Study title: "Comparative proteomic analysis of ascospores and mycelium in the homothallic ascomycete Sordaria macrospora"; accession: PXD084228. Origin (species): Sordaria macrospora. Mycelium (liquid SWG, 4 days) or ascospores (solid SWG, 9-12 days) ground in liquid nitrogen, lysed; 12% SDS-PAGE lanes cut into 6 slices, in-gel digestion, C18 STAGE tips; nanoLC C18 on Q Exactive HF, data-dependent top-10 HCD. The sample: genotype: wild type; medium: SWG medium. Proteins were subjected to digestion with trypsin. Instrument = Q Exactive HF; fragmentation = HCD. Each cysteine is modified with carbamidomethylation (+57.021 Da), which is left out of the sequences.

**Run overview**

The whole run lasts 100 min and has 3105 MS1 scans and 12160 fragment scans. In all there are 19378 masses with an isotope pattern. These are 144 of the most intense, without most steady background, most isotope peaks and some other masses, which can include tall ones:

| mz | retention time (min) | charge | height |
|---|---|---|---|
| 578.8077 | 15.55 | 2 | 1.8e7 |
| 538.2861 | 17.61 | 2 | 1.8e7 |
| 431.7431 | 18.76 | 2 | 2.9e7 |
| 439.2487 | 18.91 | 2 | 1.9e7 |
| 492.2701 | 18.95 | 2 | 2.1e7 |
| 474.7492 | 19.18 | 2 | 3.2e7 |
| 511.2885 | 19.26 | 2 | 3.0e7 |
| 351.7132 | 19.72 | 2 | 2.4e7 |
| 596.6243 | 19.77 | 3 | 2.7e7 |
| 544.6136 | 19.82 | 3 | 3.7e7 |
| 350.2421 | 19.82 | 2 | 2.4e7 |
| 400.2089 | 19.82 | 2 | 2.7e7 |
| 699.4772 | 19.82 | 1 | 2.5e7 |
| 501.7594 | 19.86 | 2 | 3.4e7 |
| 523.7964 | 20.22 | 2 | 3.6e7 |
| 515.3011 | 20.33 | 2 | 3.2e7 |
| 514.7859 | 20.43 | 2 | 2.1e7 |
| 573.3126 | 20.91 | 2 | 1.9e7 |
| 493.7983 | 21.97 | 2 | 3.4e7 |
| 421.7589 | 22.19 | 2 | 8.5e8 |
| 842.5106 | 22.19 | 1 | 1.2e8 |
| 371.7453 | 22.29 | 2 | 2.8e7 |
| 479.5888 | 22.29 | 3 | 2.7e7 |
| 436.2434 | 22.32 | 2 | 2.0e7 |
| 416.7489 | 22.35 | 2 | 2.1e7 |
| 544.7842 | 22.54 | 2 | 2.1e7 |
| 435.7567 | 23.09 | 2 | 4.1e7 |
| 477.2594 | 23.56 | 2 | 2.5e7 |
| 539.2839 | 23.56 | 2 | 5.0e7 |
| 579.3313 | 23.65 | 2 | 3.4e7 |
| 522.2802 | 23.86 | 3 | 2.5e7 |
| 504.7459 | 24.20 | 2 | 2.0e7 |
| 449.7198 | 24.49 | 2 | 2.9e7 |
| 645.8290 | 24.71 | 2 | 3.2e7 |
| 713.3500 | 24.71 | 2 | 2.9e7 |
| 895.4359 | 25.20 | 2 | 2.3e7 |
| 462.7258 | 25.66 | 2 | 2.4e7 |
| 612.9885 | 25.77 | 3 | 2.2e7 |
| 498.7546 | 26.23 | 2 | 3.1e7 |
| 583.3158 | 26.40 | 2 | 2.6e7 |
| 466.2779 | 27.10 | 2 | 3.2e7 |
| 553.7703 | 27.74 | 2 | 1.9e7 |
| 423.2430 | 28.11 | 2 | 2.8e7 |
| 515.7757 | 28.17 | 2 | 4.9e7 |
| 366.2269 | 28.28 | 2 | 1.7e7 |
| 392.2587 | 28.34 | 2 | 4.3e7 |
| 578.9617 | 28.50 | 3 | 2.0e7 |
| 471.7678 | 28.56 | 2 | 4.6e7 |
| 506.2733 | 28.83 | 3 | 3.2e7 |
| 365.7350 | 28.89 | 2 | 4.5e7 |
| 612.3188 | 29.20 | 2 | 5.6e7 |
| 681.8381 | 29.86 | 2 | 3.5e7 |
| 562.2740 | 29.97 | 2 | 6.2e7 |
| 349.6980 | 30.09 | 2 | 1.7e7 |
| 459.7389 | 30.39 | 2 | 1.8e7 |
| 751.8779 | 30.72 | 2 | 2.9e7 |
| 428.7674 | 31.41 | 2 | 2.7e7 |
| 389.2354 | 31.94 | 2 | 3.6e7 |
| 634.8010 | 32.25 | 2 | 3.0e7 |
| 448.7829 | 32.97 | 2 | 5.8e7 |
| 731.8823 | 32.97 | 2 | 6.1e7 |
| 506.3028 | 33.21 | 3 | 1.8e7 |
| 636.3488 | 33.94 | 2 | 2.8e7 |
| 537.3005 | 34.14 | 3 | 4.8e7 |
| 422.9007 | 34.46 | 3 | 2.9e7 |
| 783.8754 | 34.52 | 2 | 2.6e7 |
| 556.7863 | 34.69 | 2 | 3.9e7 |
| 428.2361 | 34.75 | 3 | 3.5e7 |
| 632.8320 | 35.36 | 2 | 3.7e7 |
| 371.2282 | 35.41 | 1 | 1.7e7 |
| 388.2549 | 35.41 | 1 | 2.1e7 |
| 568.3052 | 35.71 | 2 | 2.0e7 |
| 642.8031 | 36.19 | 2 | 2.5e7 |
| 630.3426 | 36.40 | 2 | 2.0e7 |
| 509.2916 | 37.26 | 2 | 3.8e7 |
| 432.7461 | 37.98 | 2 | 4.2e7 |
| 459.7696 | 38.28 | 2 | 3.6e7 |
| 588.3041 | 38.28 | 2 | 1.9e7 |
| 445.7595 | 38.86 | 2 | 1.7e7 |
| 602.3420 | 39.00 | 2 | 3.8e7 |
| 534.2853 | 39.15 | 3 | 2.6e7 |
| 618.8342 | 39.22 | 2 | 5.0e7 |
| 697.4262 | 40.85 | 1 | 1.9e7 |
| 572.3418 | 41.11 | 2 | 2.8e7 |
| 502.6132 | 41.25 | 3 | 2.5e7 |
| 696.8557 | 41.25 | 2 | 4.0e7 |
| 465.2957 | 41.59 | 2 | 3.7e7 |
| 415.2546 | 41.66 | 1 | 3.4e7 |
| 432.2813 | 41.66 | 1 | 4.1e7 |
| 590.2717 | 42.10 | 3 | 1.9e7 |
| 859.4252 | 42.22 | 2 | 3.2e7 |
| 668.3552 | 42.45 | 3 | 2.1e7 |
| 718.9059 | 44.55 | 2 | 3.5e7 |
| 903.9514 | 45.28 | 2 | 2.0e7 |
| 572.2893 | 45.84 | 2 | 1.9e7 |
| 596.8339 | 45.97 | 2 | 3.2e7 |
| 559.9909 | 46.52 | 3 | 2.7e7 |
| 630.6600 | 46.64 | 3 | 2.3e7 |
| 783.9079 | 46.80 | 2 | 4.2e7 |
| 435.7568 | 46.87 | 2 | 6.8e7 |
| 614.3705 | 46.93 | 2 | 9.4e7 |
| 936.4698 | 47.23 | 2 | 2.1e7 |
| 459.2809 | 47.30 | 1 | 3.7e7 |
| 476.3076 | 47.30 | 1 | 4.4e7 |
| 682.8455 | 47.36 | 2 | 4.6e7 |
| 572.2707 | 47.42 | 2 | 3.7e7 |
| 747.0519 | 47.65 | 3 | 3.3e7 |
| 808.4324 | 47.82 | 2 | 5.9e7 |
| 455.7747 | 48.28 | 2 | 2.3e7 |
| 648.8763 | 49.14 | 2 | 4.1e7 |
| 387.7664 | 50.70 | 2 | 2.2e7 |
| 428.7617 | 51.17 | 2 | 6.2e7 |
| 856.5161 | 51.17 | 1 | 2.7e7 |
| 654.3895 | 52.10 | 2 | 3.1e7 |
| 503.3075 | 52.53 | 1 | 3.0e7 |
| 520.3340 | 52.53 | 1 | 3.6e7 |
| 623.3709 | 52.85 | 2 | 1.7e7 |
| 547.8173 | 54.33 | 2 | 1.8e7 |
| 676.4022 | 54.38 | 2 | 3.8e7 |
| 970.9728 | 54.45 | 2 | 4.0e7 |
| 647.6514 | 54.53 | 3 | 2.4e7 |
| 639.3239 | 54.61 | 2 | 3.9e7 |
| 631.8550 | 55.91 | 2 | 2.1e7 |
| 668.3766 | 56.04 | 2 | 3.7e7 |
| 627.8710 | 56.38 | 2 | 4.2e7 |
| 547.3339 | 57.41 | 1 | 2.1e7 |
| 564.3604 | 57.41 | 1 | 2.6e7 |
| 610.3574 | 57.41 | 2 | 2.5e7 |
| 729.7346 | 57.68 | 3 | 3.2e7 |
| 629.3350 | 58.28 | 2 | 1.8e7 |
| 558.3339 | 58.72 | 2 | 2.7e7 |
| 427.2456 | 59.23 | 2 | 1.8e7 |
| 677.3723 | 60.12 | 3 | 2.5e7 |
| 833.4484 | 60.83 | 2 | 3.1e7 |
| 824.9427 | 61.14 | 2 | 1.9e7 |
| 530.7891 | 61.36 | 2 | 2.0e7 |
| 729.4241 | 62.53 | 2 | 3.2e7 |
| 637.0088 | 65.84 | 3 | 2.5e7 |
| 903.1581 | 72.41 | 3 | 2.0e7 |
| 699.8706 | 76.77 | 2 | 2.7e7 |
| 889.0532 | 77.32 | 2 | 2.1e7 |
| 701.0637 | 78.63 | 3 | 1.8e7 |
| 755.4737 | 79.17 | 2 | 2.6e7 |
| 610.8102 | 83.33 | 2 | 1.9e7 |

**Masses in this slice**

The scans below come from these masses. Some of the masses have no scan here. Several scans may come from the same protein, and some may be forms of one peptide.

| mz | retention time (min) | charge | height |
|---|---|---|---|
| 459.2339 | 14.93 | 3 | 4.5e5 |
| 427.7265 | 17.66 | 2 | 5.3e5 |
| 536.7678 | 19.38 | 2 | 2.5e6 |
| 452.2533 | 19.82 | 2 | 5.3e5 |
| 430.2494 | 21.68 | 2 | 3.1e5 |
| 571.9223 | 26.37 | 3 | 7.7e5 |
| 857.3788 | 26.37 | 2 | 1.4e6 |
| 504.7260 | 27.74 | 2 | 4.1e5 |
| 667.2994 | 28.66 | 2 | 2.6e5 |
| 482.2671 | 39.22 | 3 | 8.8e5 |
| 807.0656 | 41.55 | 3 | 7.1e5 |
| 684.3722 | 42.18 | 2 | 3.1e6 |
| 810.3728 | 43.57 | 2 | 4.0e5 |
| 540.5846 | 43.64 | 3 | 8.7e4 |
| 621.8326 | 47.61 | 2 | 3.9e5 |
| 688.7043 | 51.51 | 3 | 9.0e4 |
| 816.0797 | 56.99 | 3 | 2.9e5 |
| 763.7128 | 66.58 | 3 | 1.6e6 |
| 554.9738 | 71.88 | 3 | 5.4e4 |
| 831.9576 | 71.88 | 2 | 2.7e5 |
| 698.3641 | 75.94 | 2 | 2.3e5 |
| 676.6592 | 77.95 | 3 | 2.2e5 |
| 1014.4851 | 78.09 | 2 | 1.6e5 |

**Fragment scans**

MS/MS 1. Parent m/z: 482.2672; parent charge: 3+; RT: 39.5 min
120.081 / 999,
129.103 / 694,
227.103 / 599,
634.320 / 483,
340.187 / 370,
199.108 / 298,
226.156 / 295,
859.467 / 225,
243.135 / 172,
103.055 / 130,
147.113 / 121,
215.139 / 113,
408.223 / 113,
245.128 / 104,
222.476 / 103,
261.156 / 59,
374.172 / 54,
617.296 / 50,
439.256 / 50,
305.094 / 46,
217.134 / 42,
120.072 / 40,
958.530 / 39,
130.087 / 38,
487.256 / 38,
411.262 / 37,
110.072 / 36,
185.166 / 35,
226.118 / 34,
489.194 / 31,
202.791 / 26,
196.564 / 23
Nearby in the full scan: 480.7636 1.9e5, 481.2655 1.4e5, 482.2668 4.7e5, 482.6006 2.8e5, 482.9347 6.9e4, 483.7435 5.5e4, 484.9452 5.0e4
Matched peaks: y1 +K (147.11), y2 +N (261.16), y3 +F (408.22), y5 +PE (634.32), y7 +PK (859.47), y8 +V (958.53), b2 +FP (245.13), b3 +E (374.17), b4 +L (487.26), y1-H2O (129.10), y1-NH3 (130.09), y5-NH3 (617.30), a2 (217.13), internal PE-CO (199.11), internal EL-CO (215.14), internal PK (226.16), internal PE (227.10), internal EL (243.14), internal PEL (340.19), internal PELV (439.26), immonium F (120.08)
Proposed peptide: FPELVPKPEFNK - 99%
From: Acyl-protein thioesterase 1 (SMACR_05471, A0A8S8ZH91)

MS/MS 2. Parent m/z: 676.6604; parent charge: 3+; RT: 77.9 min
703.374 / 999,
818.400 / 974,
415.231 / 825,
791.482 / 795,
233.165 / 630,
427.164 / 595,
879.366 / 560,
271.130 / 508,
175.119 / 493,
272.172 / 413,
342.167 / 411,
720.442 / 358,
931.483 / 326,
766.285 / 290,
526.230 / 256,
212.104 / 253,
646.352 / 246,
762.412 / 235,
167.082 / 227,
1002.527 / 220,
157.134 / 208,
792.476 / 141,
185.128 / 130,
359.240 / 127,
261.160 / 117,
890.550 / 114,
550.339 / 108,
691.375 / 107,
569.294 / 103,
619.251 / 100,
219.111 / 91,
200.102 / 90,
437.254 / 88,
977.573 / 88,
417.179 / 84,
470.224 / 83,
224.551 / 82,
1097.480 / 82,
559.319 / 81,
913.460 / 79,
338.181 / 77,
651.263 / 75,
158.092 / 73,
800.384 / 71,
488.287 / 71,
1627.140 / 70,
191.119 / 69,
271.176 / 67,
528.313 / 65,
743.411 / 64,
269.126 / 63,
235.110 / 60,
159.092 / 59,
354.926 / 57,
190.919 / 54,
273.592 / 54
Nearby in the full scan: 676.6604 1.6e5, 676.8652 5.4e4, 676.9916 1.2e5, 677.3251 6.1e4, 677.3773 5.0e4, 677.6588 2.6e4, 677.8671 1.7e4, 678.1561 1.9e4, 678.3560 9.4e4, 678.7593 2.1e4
Matched peaks: y1 +R (175.12), y3 +AL (359.24), y4 +E (488.29), y5 +A (559.32), y6 +S (646.35), y7 +G (703.37), y8 +D (818.40), y9 +I (931.48), y10 +A (1002.53), b5 (651.26), b6 +D (766.29), b7 +I (879.37), b9 +FA (1097.48), y1-NH3 (158.09), y2-NH3 (271.18), y8-H2O (800.38), internal PGWYD (619.25), immonium W (159.09)
Proposed peptide: M[+15.9949]PGWYDIFAIDGSAEALR - 98%
From: Acyl-protein thioesterase 1 (SMACR_05471, A0A8S8ZH91)

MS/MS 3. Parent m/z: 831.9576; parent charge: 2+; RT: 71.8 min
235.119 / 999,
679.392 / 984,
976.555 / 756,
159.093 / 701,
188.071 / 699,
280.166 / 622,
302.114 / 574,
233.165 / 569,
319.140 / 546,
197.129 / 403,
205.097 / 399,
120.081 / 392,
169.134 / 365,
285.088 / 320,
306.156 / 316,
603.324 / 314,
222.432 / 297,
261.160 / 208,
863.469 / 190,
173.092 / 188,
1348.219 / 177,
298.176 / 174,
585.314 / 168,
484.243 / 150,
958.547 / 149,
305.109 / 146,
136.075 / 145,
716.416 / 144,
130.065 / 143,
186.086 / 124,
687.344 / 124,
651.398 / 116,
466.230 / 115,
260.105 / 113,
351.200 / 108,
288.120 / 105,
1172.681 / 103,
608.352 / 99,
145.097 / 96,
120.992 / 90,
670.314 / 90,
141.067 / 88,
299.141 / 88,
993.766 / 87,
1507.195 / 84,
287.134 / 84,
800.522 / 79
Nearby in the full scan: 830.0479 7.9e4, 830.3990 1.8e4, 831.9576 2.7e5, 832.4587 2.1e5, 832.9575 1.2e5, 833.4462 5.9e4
Matched peaks: y1 +W (205.10), y2 +N (319.14), y6 (687.34), b2 +FI (261.16), b5 +LPH (608.35), b6 +A (679.39), b8 +PS (863.47), b9 +I (976.56), b11 +PV (1172.68), y2-NH3 (302.11), y6-NH3 (670.31), b9-H2O (958.55), a2 (233.17), a6 (651.40), internal TA-CO (145.10), internal PV-CO (169.13), internal TA (173.09), internal AN (186.09), internal PV (197.13), internal PH (235.12), internal PSI-H2O (280.17), internal TAN (287.13), internal PSI (298.18), internal PHA (306.16), internal PHAPSI (603.32), immonium F (120.08), immonium W (159.09)
Proposed peptide: FILPHAPSIPVTANW - 99%
From: Acyl-protein thioesterase 1 (SMACR_05471, A0A8S8ZH91)

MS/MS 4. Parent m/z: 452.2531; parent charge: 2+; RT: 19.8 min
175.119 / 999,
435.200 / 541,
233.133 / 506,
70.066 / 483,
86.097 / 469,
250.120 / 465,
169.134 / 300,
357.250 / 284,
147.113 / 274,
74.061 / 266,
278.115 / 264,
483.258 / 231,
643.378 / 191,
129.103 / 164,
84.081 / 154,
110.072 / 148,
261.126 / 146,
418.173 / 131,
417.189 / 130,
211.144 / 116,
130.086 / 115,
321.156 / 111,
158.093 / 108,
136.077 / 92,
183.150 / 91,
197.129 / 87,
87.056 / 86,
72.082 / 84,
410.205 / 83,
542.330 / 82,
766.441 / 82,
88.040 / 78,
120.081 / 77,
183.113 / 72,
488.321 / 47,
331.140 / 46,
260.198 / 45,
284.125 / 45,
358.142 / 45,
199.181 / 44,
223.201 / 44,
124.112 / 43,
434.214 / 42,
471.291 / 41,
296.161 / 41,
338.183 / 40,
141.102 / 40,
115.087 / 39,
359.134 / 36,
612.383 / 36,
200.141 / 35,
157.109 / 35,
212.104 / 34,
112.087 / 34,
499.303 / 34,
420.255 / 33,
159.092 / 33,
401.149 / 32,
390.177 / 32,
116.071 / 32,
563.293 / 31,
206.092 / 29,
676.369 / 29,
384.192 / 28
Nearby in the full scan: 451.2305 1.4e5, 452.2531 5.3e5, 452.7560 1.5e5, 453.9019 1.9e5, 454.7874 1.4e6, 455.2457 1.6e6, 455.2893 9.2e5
Matched peaks: y1 +K (147.11), y2 +L (260.20), y3 +P (357.25), y4 +N (471.29), y5 +A (542.33), y6 +T (643.38), b2 +M[+15.9949]L (261.13), y1-H2O (129.10), y1-NH3 (130.09), b2-CH4SO (197.13), b5-CH4SO (483.26), a2 (233.13), p-CH4SO++ (420.26), immonium P (70.07), immonium T (74.06), immonium K-NH3 (84.08), immonium L/I (86.10), immonium N (87.06)
Proposed peptide: M[+15.9949]LTANPLK - 99%
From: HpcH/HpaI aldolase/citrate lyase domain-containing protein (SMACR_02816, A0A8S9A1U6)

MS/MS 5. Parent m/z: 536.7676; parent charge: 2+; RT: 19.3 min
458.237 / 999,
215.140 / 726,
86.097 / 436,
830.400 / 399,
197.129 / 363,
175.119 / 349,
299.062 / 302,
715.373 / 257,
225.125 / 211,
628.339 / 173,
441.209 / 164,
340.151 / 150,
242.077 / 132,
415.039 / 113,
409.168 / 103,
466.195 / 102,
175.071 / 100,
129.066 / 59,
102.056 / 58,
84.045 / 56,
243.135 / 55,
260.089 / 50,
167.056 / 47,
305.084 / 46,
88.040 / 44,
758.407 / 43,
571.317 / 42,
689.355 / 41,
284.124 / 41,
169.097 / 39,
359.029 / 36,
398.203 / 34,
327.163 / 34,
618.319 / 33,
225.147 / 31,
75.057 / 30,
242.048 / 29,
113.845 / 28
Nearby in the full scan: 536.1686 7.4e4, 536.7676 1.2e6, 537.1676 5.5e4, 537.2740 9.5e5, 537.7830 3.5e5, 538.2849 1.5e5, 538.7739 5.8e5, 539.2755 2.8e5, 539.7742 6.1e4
Matched peaks: y1 +R (175.12), y4 +PAD (458.24), y5 +I (571.32), y6 +G (628.34), y7 +S (715.37), y8 +D (830.40), b2 +EI (243.14), y4-NH3 (441.21), b2-H2O (225.13), b3-H2O (340.15), a1 (102.06), a2 (215.14), internal PA (169.10), internal DSG-H2O (242.08), internal DSG (260.09), internal PAD (284.12), immonium E-H2O (84.05), immonium L/I (86.10), immonium D (88.04)
Proposed peptide: EIDSGIPADR - 99%
From: Acyl-protein thioesterase 1 (SMACR_05471, A0A8S8ZH91)

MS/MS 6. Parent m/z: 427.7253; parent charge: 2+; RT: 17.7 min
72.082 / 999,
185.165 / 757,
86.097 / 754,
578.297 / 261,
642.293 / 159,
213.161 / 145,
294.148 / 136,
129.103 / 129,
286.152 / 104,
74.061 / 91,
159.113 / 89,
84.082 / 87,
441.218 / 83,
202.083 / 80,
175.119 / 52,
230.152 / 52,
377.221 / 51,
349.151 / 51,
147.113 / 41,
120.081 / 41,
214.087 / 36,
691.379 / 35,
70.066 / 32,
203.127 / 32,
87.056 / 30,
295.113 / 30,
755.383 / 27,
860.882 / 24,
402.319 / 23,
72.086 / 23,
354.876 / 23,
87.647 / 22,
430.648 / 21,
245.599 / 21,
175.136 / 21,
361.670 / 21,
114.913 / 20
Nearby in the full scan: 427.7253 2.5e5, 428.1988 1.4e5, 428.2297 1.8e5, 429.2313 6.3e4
Matched peaks: y1 +K (147.11), y2 +M[+15.9949] (294.15), y3 +F (441.22), y5 +SN (642.29), y6 +L (755.38), b2 +VL (213.16), y1-H2O (129.10), y2-CH4SO (230.15), y3-CH4SO (377.22), y5-CH4SO (578.30), y6-CH4SO (691.38), a2 (185.17), internal SN (202.08), internal FM[+15.9949] (295.11), internal SNF (349.15), immonium V (72.08), immonium K-NH3 (84.08), immonium L/I (86.10), immonium N (87.06), immonium F (120.08)
Proposed peptide: VLSNFM[+15.9949]K - 99%
From: Proteasome subunit alpha type (SMACR_06621, A0A8S8ZIE7)

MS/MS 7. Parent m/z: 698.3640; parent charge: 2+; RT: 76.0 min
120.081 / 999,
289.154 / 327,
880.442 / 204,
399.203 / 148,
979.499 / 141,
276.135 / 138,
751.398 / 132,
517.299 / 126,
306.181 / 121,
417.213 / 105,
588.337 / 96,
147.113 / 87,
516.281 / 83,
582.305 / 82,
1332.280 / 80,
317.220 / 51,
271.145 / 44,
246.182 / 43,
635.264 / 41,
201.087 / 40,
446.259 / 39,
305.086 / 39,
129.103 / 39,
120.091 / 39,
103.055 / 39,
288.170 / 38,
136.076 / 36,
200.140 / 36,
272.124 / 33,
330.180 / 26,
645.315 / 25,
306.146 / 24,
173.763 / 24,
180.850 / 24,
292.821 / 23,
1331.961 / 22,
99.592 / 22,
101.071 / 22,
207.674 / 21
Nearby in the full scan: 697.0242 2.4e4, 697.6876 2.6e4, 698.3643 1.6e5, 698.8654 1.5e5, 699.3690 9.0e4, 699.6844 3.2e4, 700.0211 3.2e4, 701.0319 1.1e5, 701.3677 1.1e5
Matched peaks: y1 +K (147.11), y2 +V (246.18), y3 +A (317.22), y4 +E (446.26), y5 +A (517.30), y6 +A (588.34), y7 +Y (751.40), y8 +E (880.44), y9 +V (979.50), b2 +[+27.9949]-IF (289.15), b3 +Q (417.21), b4 +V (516.28), b5 +E (645.32), y1-H2O (129.10), b2-H2O (271.15), b3-H2O (399.20), internal AE (201.09), internal AAE (272.12), internal FQ (276.14), internal YAA (306.15), immonium Q (101.07), immonium F (120.08), immonium Y (136.08)
Proposed peptide: [+27.9949]-IFQVEYAAEAVK - 85%
From: Proteasome subunit alpha type (SMACR_06621, A0A8S8ZIE7)

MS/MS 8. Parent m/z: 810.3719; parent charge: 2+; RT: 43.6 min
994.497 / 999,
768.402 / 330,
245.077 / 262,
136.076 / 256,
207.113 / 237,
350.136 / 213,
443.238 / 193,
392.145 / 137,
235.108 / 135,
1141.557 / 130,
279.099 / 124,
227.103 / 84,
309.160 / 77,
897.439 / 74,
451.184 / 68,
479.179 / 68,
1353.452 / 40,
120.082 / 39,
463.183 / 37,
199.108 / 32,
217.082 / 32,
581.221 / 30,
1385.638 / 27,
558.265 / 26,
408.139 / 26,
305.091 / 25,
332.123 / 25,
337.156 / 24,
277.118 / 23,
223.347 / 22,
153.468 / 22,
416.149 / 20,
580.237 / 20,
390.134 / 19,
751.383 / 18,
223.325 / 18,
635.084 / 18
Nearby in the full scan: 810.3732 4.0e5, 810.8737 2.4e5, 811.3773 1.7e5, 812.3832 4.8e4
Matched peaks: y4 (443.24), y5 +D (558.27), y7 +PL (768.40), y8 +E (897.44), y9 +P (994.50), y10 +F (1141.56), y12 +DE (1385.64), b2 +AY (235.11), b3 +D (350.14), b4 +E (479.18), b3-H2O (332.12), a2 (207.11), a4 (451.18), internal PE-CO (199.11), internal DE-CO (217.08), internal PE (227.10), internal DE (245.08), internal EF (277.12), internal YD (279.10), internal YDE-H2O (390.13), internal DEF (392.15), internal YDE (408.14), immonium F (120.08), immonium Y (136.08)
Proposed peptide: AYDEFPEPLDNGPR - 99%
From: Uncharacterized protein (SMACR_00644, A0A8S9A0J7)

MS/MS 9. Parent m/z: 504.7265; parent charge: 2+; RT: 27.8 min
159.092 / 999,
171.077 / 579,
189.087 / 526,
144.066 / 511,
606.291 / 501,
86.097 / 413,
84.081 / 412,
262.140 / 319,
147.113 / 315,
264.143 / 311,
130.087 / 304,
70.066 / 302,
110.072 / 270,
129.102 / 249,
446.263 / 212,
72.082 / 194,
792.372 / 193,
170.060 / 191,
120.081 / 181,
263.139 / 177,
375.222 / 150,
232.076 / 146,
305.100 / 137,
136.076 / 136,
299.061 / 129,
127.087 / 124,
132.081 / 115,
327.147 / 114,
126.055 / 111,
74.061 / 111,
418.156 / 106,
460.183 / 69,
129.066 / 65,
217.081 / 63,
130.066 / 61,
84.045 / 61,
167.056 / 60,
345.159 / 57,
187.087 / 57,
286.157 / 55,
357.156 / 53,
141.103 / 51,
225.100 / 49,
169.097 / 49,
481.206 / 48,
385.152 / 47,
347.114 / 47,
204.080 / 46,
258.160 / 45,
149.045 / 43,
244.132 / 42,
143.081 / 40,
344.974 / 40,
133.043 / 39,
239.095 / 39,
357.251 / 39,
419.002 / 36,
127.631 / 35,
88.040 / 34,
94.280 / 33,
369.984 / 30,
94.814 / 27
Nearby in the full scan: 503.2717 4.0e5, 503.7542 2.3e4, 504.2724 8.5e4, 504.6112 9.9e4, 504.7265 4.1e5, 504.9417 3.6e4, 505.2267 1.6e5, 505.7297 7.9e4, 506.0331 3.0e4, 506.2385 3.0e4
Matched peaks: y1 +K (147.11), y2 +D (262.14), y3 +L (375.22), y4 +A (446.26), y5 +C (606.29), y6 +W (792.37), b2 +DT (217.08), y1-H2O (129.10), y1-NH3 (130.09), y2-H2O (244.13), b3-H2O (385.15), a1 (88.04), a2 (189.09), internal CA-CO (204.08), internal CA (232.08), internal CAL (345.16), internal WCA (418.16), internal CALD (460.18), immonium T (74.06), immonium K-NH3 (84.08), immonium L/I (86.10), immonium C(cam) (133.04), immonium W (159.09)
Proposed peptide: DTWCALDK - 99%
From: GPI anchored serine-threonine rich protein (SMACR_06295, A0A8S8ZWL4)

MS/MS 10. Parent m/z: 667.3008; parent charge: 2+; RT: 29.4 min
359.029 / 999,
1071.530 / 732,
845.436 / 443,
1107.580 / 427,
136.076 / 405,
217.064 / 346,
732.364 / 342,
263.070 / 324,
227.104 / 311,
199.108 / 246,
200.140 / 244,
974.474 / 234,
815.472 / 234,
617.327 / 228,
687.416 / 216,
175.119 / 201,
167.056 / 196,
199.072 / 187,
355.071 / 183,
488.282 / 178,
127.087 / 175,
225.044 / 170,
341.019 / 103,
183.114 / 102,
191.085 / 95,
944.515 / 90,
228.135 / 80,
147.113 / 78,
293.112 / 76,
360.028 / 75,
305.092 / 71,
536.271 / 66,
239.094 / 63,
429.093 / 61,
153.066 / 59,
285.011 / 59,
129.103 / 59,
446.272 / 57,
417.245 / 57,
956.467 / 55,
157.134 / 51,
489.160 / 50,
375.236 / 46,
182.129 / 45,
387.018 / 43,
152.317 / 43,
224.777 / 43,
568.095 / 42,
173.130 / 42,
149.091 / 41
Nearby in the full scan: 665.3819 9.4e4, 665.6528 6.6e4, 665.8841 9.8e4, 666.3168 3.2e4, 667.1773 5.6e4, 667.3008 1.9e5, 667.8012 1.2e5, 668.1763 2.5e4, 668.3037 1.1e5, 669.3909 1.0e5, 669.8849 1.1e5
Matched peaks: y1 +R (175.12), y3 +IE (417.25), y4 +A (488.28), y5 +E (617.33), y6 +D (732.36), y7 +L (845.44), y8 +E (974.47), y9 +P (1071.53), y9++ (536.27), b2 +M[+15.9949]D (263.07), b4 +PE (489.16), y8-H2O (956.47), b2-CH4SO (199.07)
Proposed peptide: M[+15.9949]DPELDEAIER - 99%
From: HpcH/HpaI aldolase/citrate lyase domain-containing protein (SMACR_02816, A0A8S9A1U6)
Likely interfering peptide: QVYEQGALASIR/2 at m/z 667.86, with b2 (228.14), y3 (375.24), y4 (446.27), y7 (687.42), y8 (815.47), y9 (944.52), y10 (1107.58)

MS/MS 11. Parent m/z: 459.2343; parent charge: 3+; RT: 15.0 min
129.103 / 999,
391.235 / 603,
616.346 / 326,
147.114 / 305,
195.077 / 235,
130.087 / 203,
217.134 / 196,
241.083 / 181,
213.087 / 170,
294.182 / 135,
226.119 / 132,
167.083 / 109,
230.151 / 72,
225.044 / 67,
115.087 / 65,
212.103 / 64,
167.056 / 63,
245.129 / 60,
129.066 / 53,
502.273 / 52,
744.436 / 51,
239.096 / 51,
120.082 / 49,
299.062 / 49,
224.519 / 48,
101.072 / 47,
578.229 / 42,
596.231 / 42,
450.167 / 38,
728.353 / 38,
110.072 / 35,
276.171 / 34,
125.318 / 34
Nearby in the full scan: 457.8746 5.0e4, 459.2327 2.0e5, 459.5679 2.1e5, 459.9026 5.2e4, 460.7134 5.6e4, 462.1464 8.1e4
Matched peaks: y1 +K (147.11), y2 +F (294.18), y3 +P (391.24), y5 +PQ (616.35), y6 +K (744.44), y9++ +GTT (502.27), y1-H2O (129.10), y1-NH3 (130.09), y2-H2O (276.17), b2-NH3 (241.08), a1 (101.07), internal PF-CO (217.13), internal PQ (226.12), internal TK (230.15), internal PF (245.13), immonium F (120.08)
Proposed peptide: QEDGTTKPQPFK - 99%
From: Proteasome subunit alpha type (SMACR_06621, A0A8S8ZIE7)

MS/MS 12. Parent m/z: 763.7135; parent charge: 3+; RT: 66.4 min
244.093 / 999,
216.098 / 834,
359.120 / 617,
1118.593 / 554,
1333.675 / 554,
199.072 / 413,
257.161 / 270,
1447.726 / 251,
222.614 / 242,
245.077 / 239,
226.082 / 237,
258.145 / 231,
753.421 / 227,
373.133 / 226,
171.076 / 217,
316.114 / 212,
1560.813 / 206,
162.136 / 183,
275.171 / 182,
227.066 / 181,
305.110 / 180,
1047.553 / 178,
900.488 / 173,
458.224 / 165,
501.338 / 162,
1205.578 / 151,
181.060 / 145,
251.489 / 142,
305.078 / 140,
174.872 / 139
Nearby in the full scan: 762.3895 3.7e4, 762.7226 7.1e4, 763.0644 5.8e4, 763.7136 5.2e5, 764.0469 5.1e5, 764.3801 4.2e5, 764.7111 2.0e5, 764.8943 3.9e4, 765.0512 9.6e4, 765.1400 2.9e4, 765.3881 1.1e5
Matched peaks: y2 +QK (275.17), y4 +LI (501.34), y6 +HD (753.42), y7 +F (900.49), y8 +F (1047.55), y9 +A (1118.59), y11 +SQ (1333.68), y12 +N (1447.73), y13 +L (1560.81), b2 +NE (244.09), b3 +D (359.12), y2-H2O (257.16), y2-NH3 (258.15), b2-H2O (226.08), b2-NH3 (227.07), a2 (216.10), internal ED (245.08), internal DEA (316.11), internal DEAG (373.13)
Proposed peptide: NEDEAGILNSQAFFHDLIQK - 99%
From: Acyl-protein thioesterase 1 (SMACR_05471, A0A8S8ZH91)

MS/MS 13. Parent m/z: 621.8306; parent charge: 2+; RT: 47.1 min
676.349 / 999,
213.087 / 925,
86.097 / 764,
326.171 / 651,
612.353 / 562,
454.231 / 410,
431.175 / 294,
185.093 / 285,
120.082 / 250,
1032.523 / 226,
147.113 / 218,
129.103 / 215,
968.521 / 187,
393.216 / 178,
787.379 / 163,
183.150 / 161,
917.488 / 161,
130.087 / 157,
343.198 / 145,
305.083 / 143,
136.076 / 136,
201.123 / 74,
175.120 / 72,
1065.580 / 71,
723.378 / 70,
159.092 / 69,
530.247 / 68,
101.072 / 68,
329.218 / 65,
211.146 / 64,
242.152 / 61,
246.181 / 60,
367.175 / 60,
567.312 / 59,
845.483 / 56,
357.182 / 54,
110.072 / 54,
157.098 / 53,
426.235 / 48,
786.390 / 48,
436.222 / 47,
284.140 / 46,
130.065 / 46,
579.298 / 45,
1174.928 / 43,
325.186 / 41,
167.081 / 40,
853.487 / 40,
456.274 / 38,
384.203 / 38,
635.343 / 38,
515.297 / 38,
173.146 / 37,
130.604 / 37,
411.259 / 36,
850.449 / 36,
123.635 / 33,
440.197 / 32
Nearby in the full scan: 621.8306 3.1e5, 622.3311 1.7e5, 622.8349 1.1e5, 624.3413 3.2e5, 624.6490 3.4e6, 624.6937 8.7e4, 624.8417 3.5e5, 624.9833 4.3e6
Matched peaks: y1 +K (147.11), y2 +V (246.18), y3 +M[+15.9949] (393.22), y4 +W (579.30), y5 +P (676.35), y7 +LQ (917.49), y8 +D (1032.52), b2 +IP (211.15), b3 +D (326.17), b5 +LQ (567.31), b7 +PW (850.45), y1-H2O (129.10), y1-NH3 (130.09), y3-CH4SO (329.22), y4-CH4SO (515.30), y5-CH4SO (612.35), y6-NH3 (787.38), y8-CH4SO (968.52), y9-CH4SO (1065.58), a2 (183.15), internal PD-CO (185.09), internal PD (213.09), internal LQ (242.15), internal PW (284.14), internal PWM[+15.9949] (431.18), internal PDLQ (454.23), internal PWM[+15.9949]V (530.25), immonium L/I (86.10), immonium Q (101.07), immonium W (159.09)
Proposed peptide: IPDLQPWM[+15.9949]VK - 99%
From: HpcH/HpaI aldolase/citrate lyase domain-containing protein (SMACR_02816, A0A8S9A1U6)

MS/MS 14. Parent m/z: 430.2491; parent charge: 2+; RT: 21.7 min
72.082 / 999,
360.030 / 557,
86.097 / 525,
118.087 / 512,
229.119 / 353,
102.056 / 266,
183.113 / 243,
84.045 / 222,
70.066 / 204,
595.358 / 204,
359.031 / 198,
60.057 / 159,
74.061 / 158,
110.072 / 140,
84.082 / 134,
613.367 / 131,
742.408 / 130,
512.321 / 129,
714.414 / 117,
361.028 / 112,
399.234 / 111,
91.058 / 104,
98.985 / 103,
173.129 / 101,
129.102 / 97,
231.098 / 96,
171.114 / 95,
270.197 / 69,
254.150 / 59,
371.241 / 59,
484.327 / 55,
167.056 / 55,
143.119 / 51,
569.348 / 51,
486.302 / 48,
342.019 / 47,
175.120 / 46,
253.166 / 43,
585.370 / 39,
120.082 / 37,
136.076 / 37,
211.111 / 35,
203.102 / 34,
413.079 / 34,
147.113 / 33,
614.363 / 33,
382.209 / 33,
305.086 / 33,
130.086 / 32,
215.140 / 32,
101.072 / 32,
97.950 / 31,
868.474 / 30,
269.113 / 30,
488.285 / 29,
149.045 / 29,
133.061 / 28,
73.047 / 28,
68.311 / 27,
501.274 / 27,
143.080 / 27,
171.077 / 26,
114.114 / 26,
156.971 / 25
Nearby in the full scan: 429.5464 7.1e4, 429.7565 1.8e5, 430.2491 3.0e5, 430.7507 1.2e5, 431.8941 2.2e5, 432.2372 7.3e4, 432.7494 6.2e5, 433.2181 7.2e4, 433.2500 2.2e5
Matched peaks: y1 +V (118.09), b2 +LR (270.20), b3 +E (399.23), b4 +I (512.32), b5 +T (613.37), b6 +E (742.41), y2-H2O (229.12), b2-NH3 (253.17), b3-NH3 (382.21), b5-H2O (595.36), a3 (371.24), a4 (484.33), a5 (585.37), a6 (714.41), internal TE-CO (203.10), internal IT (215.14), internal TE (231.10), immonium V (72.08), immonium T (74.06), immonium E-H2O (84.05), immonium L/I (86.10), immonium E (102.06)
Proposed peptide: LREITEV - 95%
From: Uncharacterized protein (SMACR_01992, A0A8S8ZRU1)

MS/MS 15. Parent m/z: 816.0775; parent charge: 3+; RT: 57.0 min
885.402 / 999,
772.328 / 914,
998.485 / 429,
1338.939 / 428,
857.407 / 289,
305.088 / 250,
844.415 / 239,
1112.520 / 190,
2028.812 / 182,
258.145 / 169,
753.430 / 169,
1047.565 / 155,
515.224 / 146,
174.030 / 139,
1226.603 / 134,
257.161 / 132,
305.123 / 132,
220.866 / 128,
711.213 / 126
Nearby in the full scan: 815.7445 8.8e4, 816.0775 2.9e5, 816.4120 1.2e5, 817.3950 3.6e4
Matched peaks: y6 (753.43), y8 +FF (1047.57), b4 (515.22), b7 +EAG (772.33), b8 +I (885.40), b9 +L (998.49), b10 +N (1112.52), y2-H2O (257.16), y2-NH3 (258.15)
Proposed peptide: RNEDEAGILNSQAFFHDLIQK via the M+1 peak - 85%
From: Acyl-protein thioesterase 1 (SMACR_05471, A0A8S8ZH91)

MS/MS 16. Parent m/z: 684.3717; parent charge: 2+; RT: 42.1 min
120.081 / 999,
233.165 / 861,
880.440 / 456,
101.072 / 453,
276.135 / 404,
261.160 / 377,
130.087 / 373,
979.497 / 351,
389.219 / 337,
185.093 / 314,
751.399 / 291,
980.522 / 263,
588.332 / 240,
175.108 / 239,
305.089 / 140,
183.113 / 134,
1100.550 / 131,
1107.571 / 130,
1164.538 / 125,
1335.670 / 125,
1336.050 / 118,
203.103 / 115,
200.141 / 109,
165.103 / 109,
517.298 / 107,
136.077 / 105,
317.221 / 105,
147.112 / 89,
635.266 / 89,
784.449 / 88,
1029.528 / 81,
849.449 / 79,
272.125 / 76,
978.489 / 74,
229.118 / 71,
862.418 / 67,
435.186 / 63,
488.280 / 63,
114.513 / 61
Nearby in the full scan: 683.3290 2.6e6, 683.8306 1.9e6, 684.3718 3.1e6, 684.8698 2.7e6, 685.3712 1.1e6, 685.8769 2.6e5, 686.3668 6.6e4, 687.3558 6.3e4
Compared with scan 7, the neutral mass is about 27.98 Da lighter. Shared peaks include that scan's y1, y3, y5, y6, y7, y8 and y9. Moved by the same mass: that scan's b3 to 389.22.
Matched peaks: y1 +K (147.11), y3 +AV (317.22), y5 +AE (517.30), y6 +A (588.33), y7 +Y (751.40), y8 +E (880.44), y9 +V (979.50), y10 +Q (1107.57), b2 +IF (261.16), b3 +Q (389.22), b4 +V (488.28), y1-NH3 (130.09), y8-H2O (862.42), a2 (233.17), internal VE (229.12), internal AAE (272.13), internal FQ (276.14), internal EYAA (435.19), immonium Q (101.07), immonium F (120.08), immonium Y (136.08)
Proposed peptide: IFQVEYAAEAVK - 90%
From: Proteasome subunit alpha type (SMACR_06621, A0A8S8ZIE7)

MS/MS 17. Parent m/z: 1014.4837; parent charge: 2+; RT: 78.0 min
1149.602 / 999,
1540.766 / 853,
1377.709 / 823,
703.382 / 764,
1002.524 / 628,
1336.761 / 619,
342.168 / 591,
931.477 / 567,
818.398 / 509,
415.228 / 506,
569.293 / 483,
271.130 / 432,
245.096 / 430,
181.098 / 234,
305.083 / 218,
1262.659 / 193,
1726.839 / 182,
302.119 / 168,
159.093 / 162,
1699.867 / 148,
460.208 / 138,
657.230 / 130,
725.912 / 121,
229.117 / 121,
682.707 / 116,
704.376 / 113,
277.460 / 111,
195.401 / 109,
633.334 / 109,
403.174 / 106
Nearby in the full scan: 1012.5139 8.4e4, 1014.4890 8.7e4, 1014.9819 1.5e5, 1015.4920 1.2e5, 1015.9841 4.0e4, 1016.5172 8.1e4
Same neutral mass as scan 2, at another charge and at about the same time. Shared peaks include that scan's y7, y8, y9 and y10.
Matched peaks: y7 (703.38), y8 +D (818.40), y9 +I (931.48), y10 +A (1002.52), y11 +F (1149.60), y12 +I (1262.66), y13 +D (1377.71), y14 +Y (1540.77), y15 +W (1726.84), b2 +M[+15.9949]P (245.10), b3 +G (302.12), b2-CH4SO (181.10), internal DI (229.12), immonium W (159.09)
Proposed peptide: M[+15.9949]PGWYDIFAIDGSAEALR - 95%
From: Acyl-protein thioesterase 1 (SMACR_05471, A0A8S8ZH91)

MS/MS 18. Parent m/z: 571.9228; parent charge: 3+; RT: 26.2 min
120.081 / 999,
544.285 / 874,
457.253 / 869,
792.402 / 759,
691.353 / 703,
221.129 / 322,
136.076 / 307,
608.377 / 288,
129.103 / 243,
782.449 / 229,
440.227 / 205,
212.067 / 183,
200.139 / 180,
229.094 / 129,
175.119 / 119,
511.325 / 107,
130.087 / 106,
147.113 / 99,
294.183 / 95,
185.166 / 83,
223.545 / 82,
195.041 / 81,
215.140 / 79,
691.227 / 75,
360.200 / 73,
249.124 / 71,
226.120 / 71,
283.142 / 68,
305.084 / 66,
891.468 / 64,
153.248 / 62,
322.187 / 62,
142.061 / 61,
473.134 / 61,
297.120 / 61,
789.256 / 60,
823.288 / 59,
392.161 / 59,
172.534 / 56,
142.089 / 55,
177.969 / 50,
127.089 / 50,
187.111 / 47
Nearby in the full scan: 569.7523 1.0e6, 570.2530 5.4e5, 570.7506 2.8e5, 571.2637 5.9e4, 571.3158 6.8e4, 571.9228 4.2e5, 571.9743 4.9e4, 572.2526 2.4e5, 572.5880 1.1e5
Matched peaks: y1 +R (175.12), y3 +QG (360.20), y4 +P (457.25), y5 +S (544.29), y6 +F (691.35), y7 +T (792.40), y8 +V (891.47), b2 +NN (229.09), b3 +Y (392.16), b7 (823.29), y4-NH3 (440.23), b2-NH3 (212.07), internal TF-CO (221.13), internal PQ (226.12), internal TF (249.12), internal PQG (283.14), immonium F (120.08), immonium Y (136.08)
Proposed peptide: NNYDNDSVTFSPQGR - 99%
From: Proteasome subunit alpha type (SMACR_06621, A0A8S8ZIE7)

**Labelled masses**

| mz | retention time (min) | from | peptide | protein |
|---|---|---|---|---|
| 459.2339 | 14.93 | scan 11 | QEDGTTKPQPFK | Proteasome subunit alpha type (A0A8S8ZIE7) |
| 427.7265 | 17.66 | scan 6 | VLSNFM[+15.9949]K | Proteasome subunit alpha type (A0A8S8ZIE7) |
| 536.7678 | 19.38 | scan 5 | EIDSGIPADR | Acyl-protein thioesterase 1 (A0A8S8ZH91) |
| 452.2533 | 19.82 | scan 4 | M[+15.9949]LTANPLK | HpcH/HpaI aldolase/citrate lyase domain-containing protein (A0A8S9A1U6) |
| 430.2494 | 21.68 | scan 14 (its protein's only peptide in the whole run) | LREITEV | Uncharacterized protein (A0A8S8ZRU1) (rests on one peptide) |
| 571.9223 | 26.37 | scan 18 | NNYDNDSVTFSPQGR | Proteasome subunit alpha type (A0A8S8ZIE7) |
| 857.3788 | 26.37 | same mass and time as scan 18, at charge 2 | NNYDNDSVTFSPQGR | Proteasome subunit alpha type (A0A8S8ZIE7) |
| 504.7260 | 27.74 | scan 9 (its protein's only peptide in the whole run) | DTWCALDK | GPI anchored serine-threonine rich protein (A0A8S8ZWL4) (rests on one peptide) |
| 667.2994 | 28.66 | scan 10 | M[+15.9949]DPELDEAIER | HpcH/HpaI aldolase/citrate lyase domain-containing protein (A0A8S9A1U6) |
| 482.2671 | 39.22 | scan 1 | FPELVPKPEFNK | Acyl-protein thioesterase 1 (A0A8S8ZH91) |
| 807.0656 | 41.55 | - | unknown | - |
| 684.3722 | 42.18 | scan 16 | IFQVEYAAEAVK | Proteasome subunit alpha type (A0A8S8ZIE7) |
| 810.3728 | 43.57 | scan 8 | AYDEFPEPLDNGPR | Uncharacterized protein (A0A8S9A0J7) |
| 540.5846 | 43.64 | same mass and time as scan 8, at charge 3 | AYDEFPEPLDNGPR | Uncharacterized protein (A0A8S9A0J7) |
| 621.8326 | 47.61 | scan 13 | IPDLQPWM[+15.9949]VK | HpcH/HpaI aldolase/citrate lyase domain-containing protein (A0A8S9A1U6) |
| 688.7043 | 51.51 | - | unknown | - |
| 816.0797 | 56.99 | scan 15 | RNEDEAGILNSQAFFHDLIQK via the M+1 peak | Acyl-protein thioesterase 1 (A0A8S8ZH91) |
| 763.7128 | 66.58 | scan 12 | NEDEAGILNSQAFFHDLIQK | Acyl-protein thioesterase 1 (A0A8S8ZH91) |
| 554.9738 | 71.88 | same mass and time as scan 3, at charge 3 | FILPHAPSIPVTANW | Acyl-protein thioesterase 1 (A0A8S8ZH91) |
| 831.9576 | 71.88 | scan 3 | FILPHAPSIPVTANW | Acyl-protein thioesterase 1 (A0A8S8ZH91) |
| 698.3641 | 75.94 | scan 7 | [+27.9949]-IFQVEYAAEAVK | Proteasome subunit alpha type (A0A8S8ZIE7) |
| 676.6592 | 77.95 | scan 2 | M[+15.9949]PGWYDIFAIDGSAEALR | Acyl-protein thioesterase 1 (A0A8S8ZH91) |
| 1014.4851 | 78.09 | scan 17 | M[+15.9949]PGWYDIFAIDGSAEALR | Acyl-protein thioesterase 1 (A0A8S8ZH91) |

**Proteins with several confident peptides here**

- Scans 1, 2, 3, 5, 12, 15 and 17: 6 peptides of Acyl-protein thioesterase 1 (SMACR_05471, A0A8S8ZH91). These scans cover residues 53-67, 71-119 and 159-170 of its 241 residues.
- Scans 4, 10 and 13: 3 peptides of HpcH/HpaI aldolase/citrate lyase domain-containing protein (SMACR_02816, A0A8S9A1U6). These scans cover residues 49-56, 122-131 and 240-250 of its 315 residues.
- Scans 6, 7, 11, 16 and 18: 4 peptides of Proteasome subunit alpha type (SMACR_06621, A0A8S8ZIE7). These scans cover residues 4-30, 83-89 and 220-231 of its 265 residues.